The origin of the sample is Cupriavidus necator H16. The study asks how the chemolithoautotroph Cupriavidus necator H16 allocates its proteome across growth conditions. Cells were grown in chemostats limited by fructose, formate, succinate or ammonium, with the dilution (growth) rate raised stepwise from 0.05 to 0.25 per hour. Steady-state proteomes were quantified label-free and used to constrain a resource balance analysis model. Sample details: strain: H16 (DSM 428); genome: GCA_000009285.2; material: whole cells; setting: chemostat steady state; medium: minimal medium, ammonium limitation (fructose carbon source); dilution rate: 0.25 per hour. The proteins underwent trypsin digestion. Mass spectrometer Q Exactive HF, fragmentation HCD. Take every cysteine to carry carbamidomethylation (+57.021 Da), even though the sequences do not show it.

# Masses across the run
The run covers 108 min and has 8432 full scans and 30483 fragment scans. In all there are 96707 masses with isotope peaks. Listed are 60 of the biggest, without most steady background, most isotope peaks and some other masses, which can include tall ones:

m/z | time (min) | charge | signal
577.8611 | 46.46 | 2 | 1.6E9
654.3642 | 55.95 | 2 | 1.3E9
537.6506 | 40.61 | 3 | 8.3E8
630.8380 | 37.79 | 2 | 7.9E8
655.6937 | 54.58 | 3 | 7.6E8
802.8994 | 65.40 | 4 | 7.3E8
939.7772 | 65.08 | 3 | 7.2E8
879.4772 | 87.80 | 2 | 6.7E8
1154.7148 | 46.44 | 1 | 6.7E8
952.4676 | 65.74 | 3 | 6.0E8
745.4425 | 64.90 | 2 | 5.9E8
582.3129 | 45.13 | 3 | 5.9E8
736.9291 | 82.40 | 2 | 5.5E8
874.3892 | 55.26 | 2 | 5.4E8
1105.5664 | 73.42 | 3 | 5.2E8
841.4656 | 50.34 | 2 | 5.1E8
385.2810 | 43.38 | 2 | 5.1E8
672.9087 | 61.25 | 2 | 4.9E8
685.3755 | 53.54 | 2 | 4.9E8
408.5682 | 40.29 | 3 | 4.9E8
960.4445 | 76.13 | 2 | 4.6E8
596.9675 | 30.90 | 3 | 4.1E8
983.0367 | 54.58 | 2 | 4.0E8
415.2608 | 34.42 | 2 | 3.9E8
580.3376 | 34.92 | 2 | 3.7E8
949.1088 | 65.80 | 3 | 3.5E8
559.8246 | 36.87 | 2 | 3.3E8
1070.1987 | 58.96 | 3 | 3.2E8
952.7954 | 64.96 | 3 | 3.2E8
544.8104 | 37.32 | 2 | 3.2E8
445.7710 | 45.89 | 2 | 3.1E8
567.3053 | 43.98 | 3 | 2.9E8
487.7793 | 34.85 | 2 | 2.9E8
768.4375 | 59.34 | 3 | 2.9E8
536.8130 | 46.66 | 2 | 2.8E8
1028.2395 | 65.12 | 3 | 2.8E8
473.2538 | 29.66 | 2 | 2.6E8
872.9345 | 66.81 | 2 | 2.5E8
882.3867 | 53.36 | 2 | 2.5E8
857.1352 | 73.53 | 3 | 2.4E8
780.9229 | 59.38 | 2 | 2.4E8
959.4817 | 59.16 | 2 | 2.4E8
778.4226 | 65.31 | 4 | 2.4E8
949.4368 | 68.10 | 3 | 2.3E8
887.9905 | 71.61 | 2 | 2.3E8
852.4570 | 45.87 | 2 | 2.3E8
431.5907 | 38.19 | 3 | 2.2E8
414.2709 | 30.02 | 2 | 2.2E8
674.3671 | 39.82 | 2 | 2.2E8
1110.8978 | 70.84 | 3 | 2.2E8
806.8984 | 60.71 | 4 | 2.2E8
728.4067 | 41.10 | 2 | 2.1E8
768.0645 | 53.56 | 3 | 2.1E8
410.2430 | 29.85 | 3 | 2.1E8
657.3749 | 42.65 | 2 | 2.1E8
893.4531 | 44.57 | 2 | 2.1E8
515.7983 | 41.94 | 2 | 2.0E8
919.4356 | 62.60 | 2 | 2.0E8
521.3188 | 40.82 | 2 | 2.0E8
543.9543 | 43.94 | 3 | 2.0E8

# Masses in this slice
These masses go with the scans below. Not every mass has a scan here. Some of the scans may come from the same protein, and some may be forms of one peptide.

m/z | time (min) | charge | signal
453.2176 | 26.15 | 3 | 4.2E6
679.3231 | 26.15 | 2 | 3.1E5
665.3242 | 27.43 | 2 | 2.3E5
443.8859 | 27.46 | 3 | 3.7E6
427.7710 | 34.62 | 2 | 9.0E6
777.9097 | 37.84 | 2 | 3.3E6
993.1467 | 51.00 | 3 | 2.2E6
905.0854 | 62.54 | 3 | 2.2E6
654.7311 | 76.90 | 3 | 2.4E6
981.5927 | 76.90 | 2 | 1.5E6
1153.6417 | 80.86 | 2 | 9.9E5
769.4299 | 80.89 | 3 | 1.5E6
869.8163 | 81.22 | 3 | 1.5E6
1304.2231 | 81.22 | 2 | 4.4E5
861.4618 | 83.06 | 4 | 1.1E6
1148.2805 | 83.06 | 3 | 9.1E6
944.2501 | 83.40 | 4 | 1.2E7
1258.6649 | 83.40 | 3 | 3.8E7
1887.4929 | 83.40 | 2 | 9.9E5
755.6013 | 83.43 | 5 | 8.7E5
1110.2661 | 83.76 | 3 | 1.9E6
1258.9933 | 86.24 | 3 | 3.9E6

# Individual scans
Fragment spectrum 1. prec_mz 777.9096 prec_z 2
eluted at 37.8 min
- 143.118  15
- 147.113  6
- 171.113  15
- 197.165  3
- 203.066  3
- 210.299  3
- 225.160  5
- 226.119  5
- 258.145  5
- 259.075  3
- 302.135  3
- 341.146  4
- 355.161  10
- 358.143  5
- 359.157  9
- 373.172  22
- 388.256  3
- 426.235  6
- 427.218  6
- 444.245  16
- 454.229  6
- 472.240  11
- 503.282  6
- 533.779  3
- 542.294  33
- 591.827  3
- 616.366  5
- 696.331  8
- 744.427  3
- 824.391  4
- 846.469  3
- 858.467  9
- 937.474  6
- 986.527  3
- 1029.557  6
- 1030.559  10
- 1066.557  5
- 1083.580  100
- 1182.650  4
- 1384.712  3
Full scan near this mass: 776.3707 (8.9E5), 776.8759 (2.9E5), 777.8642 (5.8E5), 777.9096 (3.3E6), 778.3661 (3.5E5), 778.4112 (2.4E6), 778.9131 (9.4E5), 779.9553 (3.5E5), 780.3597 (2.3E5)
Peak labels:
143.12 a2
147.11 y1
171.11 b2
203.07 SD internal
226.12 PQ internal
258.15 b3
302.14 SDV internal
355.16 b4-H2O
373.17 b4
388.26 y3
444.25 a5
454.23 b5-H2O
472.24 b5
503.28 y4
533.78 y9-NH3²⁺
542.29 y9²⁺
591.83 y10²⁺
616.37 y5
696.33 PQNQLD internal
744.43 y6
858.47 y7
986.53 y8
1066.56 y9-NH3
1083.58 y9
1182.65 y10
1384.71 y12
Best match: GLSDVPQNQLDQIK - near certain
Source protein: Inorganic pyrophosphatase (ppa, Q0KDM7)

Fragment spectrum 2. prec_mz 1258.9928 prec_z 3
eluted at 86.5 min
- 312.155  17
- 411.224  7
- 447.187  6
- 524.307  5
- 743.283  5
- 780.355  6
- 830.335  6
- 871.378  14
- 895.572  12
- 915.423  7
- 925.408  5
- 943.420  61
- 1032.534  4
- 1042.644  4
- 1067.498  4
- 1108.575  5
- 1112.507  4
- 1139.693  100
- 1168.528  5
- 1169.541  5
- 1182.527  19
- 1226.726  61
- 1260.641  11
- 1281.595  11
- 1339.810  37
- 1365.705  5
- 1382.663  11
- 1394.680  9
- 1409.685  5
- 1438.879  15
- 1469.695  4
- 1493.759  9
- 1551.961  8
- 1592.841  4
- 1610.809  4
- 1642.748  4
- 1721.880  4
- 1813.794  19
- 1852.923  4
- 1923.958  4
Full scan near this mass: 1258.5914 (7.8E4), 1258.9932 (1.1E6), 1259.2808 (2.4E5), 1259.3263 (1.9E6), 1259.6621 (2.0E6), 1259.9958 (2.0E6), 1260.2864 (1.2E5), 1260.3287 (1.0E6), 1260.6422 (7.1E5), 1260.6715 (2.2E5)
Peak labels:
312.16 DPV internal
411.22 PVDV internal
447.19 b4
524.31 PVDVL internal
830.34 b7
895.57 y9
915.42 a8
925.41 b8-H2O
943.42 b8
1042.64 y10
1139.69 y11
1168.53 b10
1226.73 y12
1339.81 y13
1382.66 b12
1438.88 y14
1469.70 b13
1551.96 y15
1813.79 b17
Best match: YPAN(deam)YGYIPQTLSGDGDPVDVLVLSPFPILAGAVVR - very likely
Source protein: Inorganic pyrophosphatase (ppa, Q0KDM7)

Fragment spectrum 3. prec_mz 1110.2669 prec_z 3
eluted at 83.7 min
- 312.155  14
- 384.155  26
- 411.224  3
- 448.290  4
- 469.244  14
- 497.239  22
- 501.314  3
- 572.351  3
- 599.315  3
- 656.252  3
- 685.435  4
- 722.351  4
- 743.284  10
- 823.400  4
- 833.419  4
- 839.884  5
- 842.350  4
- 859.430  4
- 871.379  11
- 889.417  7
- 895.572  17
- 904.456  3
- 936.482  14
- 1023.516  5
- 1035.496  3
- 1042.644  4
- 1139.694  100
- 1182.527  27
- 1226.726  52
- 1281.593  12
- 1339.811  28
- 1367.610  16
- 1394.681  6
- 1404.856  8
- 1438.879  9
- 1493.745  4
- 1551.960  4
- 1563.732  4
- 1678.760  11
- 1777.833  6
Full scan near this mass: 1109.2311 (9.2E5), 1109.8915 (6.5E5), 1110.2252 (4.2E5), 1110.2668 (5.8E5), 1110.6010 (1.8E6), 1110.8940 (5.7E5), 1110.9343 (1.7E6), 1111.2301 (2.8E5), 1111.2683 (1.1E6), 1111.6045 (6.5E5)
Against scan 2, this peptide measures about 446.18 Da lighter. Shared peaks include scan 2's y9, y10, y11, y12, y13, y14 and y15. Shifted by that mass: scan 2's b7 to 384.16 (b3 here), b8 to 497.24 (b4 here), b10 to 722.35 (b6 here), b12 to 936.48 (b8 here), b13 to 1023.52 (b9 here).
Peak labels:
312.16 DPV internal
384.16 b3
411.22 PVDV internal
448.29 y9²⁺
469.24 a4
497.24 b4
501.31 y5
572.35 y6
685.44 y7
722.35 b6
823.40 b7
895.57 y9
936.48 b8
1023.52 b9
1042.64 y10
1139.69 y11
1226.73 y12
1339.81 y13
1367.61 b13
1438.88 y14
1551.96 y15
1563.73 b15
1678.76 b16
1777.83 b17
Best match: YGYIPQTLSGDGDPVDVLVLSPFPILAGAVVR - near certain
Source protein: Inorganic pyrophosphatase (ppa, Q0KDM7)

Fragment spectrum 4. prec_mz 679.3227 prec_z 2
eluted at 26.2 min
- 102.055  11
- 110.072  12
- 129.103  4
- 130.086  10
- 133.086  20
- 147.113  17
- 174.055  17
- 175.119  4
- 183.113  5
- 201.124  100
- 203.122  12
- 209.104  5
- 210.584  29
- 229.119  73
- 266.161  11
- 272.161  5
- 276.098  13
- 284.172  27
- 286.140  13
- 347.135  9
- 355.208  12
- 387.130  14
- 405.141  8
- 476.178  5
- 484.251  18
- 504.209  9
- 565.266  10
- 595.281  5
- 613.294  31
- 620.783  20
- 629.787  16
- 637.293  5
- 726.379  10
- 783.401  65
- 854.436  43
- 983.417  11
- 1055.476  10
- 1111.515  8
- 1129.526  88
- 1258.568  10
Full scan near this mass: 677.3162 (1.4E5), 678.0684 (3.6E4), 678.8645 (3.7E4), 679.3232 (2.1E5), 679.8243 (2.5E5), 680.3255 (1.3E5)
Peak labels:
102.06 imm. E
110.07 imm. H
129.10 y1-H2O
130.09 y1-NH3
147.11 y1
201.12 a2
209.10 AH internal
229.12 b2
266.16 y2-H2O
276.10 GW(diox) internal
284.17 y2
286.14 b3
347.14 GW(diox)A internal
355.21 y3
387.13 EGW(diox)-H2O internal
405.14 EGW(diox) internal
476.18 EGW(diox)A internal
484.25 y4
504.21 b4
565.27 y10²⁺
595.28 y5-H2O
613.29 y5
620.78 y11-H2O²⁺
629.79 y11²⁺
726.38 y6
783.40 y7
854.44 y8
1055.48 y9-NH3
1111.52 y10-H2O
1129.53 y10
1258.57 y11
Best match: VEGW(diox)AGIEEAHK - very likely
Source protein: Inorganic pyrophosphatase (ppa, Q0KDM7)

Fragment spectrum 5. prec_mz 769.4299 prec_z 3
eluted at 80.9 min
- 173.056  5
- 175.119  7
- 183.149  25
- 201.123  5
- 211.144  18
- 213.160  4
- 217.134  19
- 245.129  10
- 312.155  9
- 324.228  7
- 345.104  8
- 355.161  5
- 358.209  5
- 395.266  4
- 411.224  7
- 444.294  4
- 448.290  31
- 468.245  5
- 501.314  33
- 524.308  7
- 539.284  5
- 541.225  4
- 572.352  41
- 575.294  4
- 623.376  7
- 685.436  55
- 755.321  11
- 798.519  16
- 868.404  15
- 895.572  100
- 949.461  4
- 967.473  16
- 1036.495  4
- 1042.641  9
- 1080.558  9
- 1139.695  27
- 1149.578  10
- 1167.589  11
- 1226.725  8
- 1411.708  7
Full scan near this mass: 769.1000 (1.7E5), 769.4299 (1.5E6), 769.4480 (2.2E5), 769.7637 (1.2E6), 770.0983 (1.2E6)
Relative to scan 3, the neutral mass is about 1022.51 Da lighter. Shared peaks include scan 3's y5, y6, y7, y9, y9²⁺, y10, y11 and y12. Moved by the same mass: that scan's b13 to 345.10 (b4 here), b15 to 541.23 (b6 here), b17 to 755.32 (b8 here).
Peak labels:
173.06 b2
175.12 y1
183.15 PI-CO internal
201.12 LS internal
211.14 PI internal
213.16 VL internal
217.13 PF-CO internal
245.13 PF internal
312.16 DPV internal
324.23 PIL internal
345.10 b4
395.27 PILA internal
411.22 PVDV internal
444.29 y4
448.29 y9²⁺
501.31 y5
524.31 PVDVL internal
541.23 b6
572.35 y6
623.38 PVDVLV internal
685.44 y7
755.32 b8
798.52 y8
868.40 b9
895.57 y9
949.46 b10-H2O
967.47 b10
1042.64 y10
1080.56 b11
1139.70 y11
1149.58 b12-H2O
1167.59 b12
1226.73 y12
1411.71 b14
Best match: GDGDPVDVLVLSPFPILAGAVVR - near certain
Source protein: Inorganic pyrophosphatase (ppa, Q0KDM7)

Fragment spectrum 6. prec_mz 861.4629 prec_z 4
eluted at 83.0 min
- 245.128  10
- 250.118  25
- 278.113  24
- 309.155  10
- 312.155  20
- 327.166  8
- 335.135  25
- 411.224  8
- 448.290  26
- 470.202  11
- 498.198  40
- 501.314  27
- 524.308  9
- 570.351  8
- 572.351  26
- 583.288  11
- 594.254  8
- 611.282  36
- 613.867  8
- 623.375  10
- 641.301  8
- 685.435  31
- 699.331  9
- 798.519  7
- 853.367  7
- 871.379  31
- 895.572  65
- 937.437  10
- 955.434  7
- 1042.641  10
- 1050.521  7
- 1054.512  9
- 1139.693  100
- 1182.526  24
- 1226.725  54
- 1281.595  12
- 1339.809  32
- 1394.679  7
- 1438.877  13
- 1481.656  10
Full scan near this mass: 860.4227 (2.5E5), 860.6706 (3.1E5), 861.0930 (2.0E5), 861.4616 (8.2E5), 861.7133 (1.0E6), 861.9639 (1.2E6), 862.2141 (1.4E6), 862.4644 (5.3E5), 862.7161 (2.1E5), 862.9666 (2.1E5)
Against scan 3, this peptide measures about 114.04 Da heavier. Shared peaks include scan 3's y7, y9, y9²⁺, y10, y11, y12, y13 and y14. Moved by the same mass: that scan's b3 to 498.20 (b4 here), b4 to 611.28 (b5 here), b7 to 937.44 (b8 here), b8 to 1050.52 (b9 here), b13 to 1481.66 (b14 here).
Peak labels:
245.13 PF internal
250.12 a2
278.11 b2
309.16 PQT-H2O internal
312.16 DPV internal
327.17 PQT internal
335.14 b3
411.22 PVDV internal
448.29 y9²⁺
470.20 a4
498.20 b4
501.31 y5
524.31 PVDVL internal
570.35 y11²⁺
572.35 y6
583.29 a5
594.25 b5-NH3
611.28 b5
613.87 y12²⁺
623.38 PVDVLV internal
685.44 y7
798.52 y8
895.57 y9
937.44 b8
1042.64 y10
1050.52 b9
1139.69 y11
1226.73 y12
1339.81 y13
1438.88 y14
1481.66 b14
Best match: NYGYIPQTLSGDGDPVDVLVLSPFPILAGAVVR - near certain
Source protein: Inorganic pyrophosphatase (ppa, Q0KDM7)

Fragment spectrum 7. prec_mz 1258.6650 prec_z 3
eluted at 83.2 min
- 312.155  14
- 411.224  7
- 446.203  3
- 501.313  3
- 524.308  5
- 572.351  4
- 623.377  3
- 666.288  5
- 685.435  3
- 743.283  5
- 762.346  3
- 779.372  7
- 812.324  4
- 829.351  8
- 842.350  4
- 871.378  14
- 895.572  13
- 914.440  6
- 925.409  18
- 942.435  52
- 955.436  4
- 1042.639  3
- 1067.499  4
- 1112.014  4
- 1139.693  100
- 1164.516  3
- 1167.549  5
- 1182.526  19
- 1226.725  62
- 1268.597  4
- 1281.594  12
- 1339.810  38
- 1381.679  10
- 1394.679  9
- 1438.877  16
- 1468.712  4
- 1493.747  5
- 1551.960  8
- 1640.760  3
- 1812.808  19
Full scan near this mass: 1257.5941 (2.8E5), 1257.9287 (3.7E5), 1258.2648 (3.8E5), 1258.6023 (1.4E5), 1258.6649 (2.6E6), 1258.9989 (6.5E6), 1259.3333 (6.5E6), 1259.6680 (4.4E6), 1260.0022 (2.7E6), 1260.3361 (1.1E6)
Compared with scan 2, this peptide measures about 0.98 Da lighter. Shared peaks include scan 2's y9, y10, y11, y12, y13, y14 and y15. Shifted by that mass: that scan's b4 to 446.20, b7 to 829.35, b8 to 942.44, b10 to 1167.55, b12 to 1381.68.
Peak labels:
312.16 DPV internal
411.22 PVDV internal
446.20 b4
501.31 y5
524.31 PVDVL internal
572.35 y6
623.38 PVDVLV internal
666.29 b6
685.44 y7
812.32 b7-NH3
829.35 b7
895.57 y9
914.44 a8
925.41 b8-NH3
942.44 b8
1042.64 y10
1139.69 y11
1167.55 b10
1226.73 y12
1268.60 b11
1339.81 y13
1381.68 b12
1438.88 y14
1468.71 b13
1551.96 y15
1640.76 b15
1812.81 b17
Best match: YPANYGYIPQTLSGDGDPVDVLVLSPFPILAGAVVR - near certain
Source protein: Inorganic pyrophosphatase (ppa, Q0KDM7)

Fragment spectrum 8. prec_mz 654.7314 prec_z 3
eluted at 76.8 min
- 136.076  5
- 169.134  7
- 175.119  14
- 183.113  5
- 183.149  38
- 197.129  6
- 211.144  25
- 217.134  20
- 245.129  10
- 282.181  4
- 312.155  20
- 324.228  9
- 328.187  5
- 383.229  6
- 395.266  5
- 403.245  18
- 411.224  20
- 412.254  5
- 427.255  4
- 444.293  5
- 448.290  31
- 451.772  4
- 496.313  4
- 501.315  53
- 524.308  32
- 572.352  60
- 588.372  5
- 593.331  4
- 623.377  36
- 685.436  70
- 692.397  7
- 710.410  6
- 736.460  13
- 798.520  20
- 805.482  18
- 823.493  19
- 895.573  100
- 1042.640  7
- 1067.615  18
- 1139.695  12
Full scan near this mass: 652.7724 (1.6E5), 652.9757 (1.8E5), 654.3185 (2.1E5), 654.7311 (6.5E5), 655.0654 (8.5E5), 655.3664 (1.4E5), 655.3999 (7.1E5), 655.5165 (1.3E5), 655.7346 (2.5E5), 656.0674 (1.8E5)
Compared with scan 5, this peptide measures about 344.10 Da lighter. The peaks in common include scan 5's y5, y6, y7, y8, y9, y9²⁺, y10 and y11. Moved by the same mass: that scan's b6 to 197.13 (b2 here), b8 to 411.22 (b4 here), b9 to 524.31 (b5 here), b10 to 623.38 (b6 here), b11 to 736.46 (b7 here).
Peak labels:
169.13 a2
175.12 y1
183.15 PI-CO internal
197.13 b2
211.14 PI internal
217.13 PF-CO internal
245.13 PF internal
312.16 b3
324.23 PIL internal
328.19 DVL internal
383.23 a4
395.27 PILA internal
411.22 b4
427.26 VDVL internal
444.29 y4
448.29 y9²⁺
496.31 a5
501.32 y5
524.31 b5
572.35 y6
623.38 b6
685.44 y7
736.46 b7
798.52 y8
805.48 b8-H2O
823.49 b8
895.57 y9
1042.64 y10
1067.62 b10
1139.70 y11
Best match: PVDVLVLSPFPILAGAVVR - near certain
Source protein: Inorganic pyrophosphatase (ppa, Q0KDM7)

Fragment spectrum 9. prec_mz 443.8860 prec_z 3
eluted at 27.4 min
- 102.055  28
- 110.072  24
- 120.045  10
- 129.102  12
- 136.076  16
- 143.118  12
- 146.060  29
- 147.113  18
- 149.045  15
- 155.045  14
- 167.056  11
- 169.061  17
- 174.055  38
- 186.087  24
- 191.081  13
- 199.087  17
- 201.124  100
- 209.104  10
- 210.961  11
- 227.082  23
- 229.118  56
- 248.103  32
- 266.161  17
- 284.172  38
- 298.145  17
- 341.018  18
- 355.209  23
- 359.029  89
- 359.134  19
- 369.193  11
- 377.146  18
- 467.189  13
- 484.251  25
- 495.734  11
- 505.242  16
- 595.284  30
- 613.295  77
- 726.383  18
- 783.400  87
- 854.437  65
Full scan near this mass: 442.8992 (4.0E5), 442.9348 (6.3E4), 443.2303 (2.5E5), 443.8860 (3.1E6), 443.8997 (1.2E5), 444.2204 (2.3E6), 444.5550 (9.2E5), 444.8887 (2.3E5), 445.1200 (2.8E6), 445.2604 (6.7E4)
Compared with scan 4, this peptide measures about 27.99 Da lighter. The peaks in common include scan 4's y1, y2, y3, y4, y5, y6, y7 and y8.
Peak labels:
102.06 imm. E
110.07 imm. H
129.10 y1-H2O
147.11 y1
201.12 a2
209.10 AH internal
229.12 b2
248.10 GW(kyn) internal
266.16 y2-H2O
284.17 y2
298.15 y5-H2O²⁺
355.21 y3
359.13 EGW(kyn)-H2O internal
377.15 EGW(kyn) internal
467.19 EEAH internal
484.25 y4
595.28 y5-H2O
613.30 y5
726.38 y6
783.40 y7
854.44 y8
Best match: VEGW(kyn)AGIEEAHK - very likely
Source protein: Inorganic pyrophosphatase (ppa, Q0KDM7)

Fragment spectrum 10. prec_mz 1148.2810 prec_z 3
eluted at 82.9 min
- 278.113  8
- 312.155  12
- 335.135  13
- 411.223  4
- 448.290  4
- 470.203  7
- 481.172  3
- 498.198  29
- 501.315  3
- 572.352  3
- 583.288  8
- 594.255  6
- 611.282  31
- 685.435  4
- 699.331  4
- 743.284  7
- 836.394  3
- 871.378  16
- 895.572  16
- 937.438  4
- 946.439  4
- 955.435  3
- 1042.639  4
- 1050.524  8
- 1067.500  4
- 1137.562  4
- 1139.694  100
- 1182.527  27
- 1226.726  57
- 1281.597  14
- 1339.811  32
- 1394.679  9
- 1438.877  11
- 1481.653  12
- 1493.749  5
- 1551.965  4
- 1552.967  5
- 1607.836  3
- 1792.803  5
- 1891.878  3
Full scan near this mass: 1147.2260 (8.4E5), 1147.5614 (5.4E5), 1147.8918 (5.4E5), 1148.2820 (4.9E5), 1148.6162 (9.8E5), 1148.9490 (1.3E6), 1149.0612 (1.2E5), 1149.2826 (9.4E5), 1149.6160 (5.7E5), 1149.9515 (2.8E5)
Same neutral mass as scan 6, in a different charge state and at about the same time. Shared peaks include that scan's y7, y9, y9²⁺, y10, y11, y12, y13 and y14.
Peak labels:
278.11 b2
312.16 DPV internal
335.14 b3
411.22 PVDV internal
448.29 y9²⁺
470.20 a4
481.17 b4-NH3
498.20 b4
501.32 y5
572.35 y6
583.29 a5
594.26 b5-NH3
611.28 b5
685.44 y7
836.39 b7
895.57 y9
937.44 b8
1042.64 y10
1050.52 b9
1137.56 b10
1139.69 y11
1226.73 y12
1339.81 y13
1438.88 y14
1481.65 b14
1551.97 y15
1552.97 y15 13C
1792.80 b17
1891.88 b18
Best match: NYGYIPQTLSGDGDPVDVLVLSPFPILAGAVVR - near certain
Source protein: Inorganic pyrophosphatase (ppa, Q0KDM7)

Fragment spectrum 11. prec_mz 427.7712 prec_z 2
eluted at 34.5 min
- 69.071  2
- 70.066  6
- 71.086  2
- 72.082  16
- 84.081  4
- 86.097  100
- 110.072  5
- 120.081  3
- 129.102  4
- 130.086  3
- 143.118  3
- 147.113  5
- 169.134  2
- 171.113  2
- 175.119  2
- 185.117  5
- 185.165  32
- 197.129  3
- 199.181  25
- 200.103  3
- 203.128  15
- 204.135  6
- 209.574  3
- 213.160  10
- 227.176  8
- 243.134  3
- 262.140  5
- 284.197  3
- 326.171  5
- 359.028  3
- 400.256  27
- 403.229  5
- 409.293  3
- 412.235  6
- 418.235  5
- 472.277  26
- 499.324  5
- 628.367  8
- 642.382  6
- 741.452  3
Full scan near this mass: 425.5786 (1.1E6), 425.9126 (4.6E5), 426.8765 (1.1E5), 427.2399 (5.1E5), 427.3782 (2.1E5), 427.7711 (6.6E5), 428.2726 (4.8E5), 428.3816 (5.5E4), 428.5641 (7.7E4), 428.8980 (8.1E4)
Peak labels:
70.07 imm. P
72.08 imm. V
84.08 imm. K-NH3
86.10 imm. L/I
129.10 y1-H2O
130.09 y1-NH3
143.12 VA-CO internal
147.11 y1
169.13 VP-CO internal
171.11 VA internal
185.17 a2
197.13 VP internal
213.16 b2
262.14 y2
284.20 b3
326.17 PLD internal
472.28 y4
642.38 y6
741.45 y7
Best match: LVAVPLDK - very likely
Source protein: Inorganic pyrophosphatase (ppa, Q0KDM7)

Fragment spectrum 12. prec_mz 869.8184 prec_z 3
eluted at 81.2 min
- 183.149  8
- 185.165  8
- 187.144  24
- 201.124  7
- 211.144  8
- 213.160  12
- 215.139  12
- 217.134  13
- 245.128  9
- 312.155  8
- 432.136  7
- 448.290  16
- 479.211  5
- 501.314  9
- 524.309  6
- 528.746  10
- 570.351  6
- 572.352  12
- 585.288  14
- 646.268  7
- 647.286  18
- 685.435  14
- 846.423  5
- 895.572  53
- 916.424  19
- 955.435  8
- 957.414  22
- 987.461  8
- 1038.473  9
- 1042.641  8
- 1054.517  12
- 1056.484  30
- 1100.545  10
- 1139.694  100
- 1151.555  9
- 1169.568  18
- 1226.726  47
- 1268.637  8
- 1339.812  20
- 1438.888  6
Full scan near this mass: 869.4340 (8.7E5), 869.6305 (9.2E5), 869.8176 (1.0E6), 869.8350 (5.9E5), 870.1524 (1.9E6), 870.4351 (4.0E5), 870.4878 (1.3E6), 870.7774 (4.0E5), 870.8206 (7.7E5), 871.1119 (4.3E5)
Relative to scan 5, the neutral mass is about 301.17 Da heavier. Shared peaks include scan 5's y5, y6, y7, y9, y9²⁺, y10, y11 and y12. Moved by the same mass: that scan's b4 to 646.27 (b7 here), b8 to 1056.48 (b11 here), b9 to 1169.57 (b12 here), b10 to 1268.64 (b13 here).
Peak labels:
183.15 PI-CO internal
185.17 VL-CO internal
187.14 a2
201.12 LS internal
211.14 PI internal
213.16 VL internal
215.14 b2
217.13 PF-CO internal
245.13 PF internal
312.16 DPV internal
448.29 y9²⁺
501.31 y5
524.31 PVDVL internal
570.35 y11²⁺
572.35 y6
646.27 b7
685.44 y7
895.57 y9
957.41 b10
1038.47 b11-H2O
1042.64 y10
1056.48 b11
1139.69 y11
1151.56 b12-H2O
1169.57 b12
1226.73 y12
1268.64 b13
1339.81 y13
1438.89 y14
Best match: TLSGDGDPVDVLVLSPFPILAGAVVR - near certain
Source protein: Inorganic pyrophosphatase (ppa, Q0KDM7)

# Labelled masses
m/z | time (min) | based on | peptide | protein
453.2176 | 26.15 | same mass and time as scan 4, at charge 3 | VEGW(diox)AGIEEAHK | ppa
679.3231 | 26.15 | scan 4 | VEGW(diox)AGIEEAHK | ppa
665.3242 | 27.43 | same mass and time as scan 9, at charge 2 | VEGW(kyn)AGIEEAHK | ppa
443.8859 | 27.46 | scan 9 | VEGW(kyn)AGIEEAHK | ppa
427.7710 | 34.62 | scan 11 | LVAVPLDK | ppa
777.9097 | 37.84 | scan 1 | GLSDVPQNQLDQIK | ppa
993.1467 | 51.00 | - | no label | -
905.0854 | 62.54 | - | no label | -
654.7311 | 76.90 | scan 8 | PVDVLVLSPFPILAGAVVR | ppa
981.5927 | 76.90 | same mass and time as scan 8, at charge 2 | PVDVLVLSPFPILAGAVVR | ppa
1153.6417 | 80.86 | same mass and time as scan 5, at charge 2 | GDGDPVDVLVLSPFPILAGAVVR | ppa
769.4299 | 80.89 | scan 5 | GDGDPVDVLVLSPFPILAGAVVR | ppa
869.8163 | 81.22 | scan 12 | TLSGDGDPVDVLVLSPFPILAGAVVR | ppa
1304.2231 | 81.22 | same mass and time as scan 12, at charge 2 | TLSGDGDPVDVLVLSPFPILAGAVVR | ppa
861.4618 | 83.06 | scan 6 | NYGYIPQTLSGDGDPVDVLVLSPFPILAGAVVR | ppa
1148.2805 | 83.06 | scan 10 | NYGYIPQTLSGDGDPVDVLVLSPFPILAGAVVR | ppa
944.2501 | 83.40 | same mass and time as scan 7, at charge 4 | YPANYGYIPQTLSGDGDPVDVLVLSPFPILAGAVVR | ppa
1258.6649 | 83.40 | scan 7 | YPANYGYIPQTLSGDGDPVDVLVLSPFPILAGAVVR | ppa
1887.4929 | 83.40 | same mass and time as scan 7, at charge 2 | YPANYGYIPQTLSGDGDPVDVLVLSPFPILAGAVVR | ppa
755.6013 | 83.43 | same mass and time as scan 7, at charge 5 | YPANYGYIPQTLSGDGDPVDVLVLSPFPILAGAVVR | ppa
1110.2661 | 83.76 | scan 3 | YGYIPQTLSGDGDPVDVLVLSPFPILAGAVVR | ppa
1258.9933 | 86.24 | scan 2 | YPAN(deam)YGYIPQTLSGDGDPVDVLVLSPFPILAGAVVR | ppa

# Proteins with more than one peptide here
- Scans 1, 2, 3, 4, 5, 6, 7, 8, 9, 10, 11 and 12: 9 peptides of Inorganic pyrophosphatase (ppa, Q0KDM7). These scans cover residues 52-87, 106-113, 123-136 and 153-164 of its 175 residues.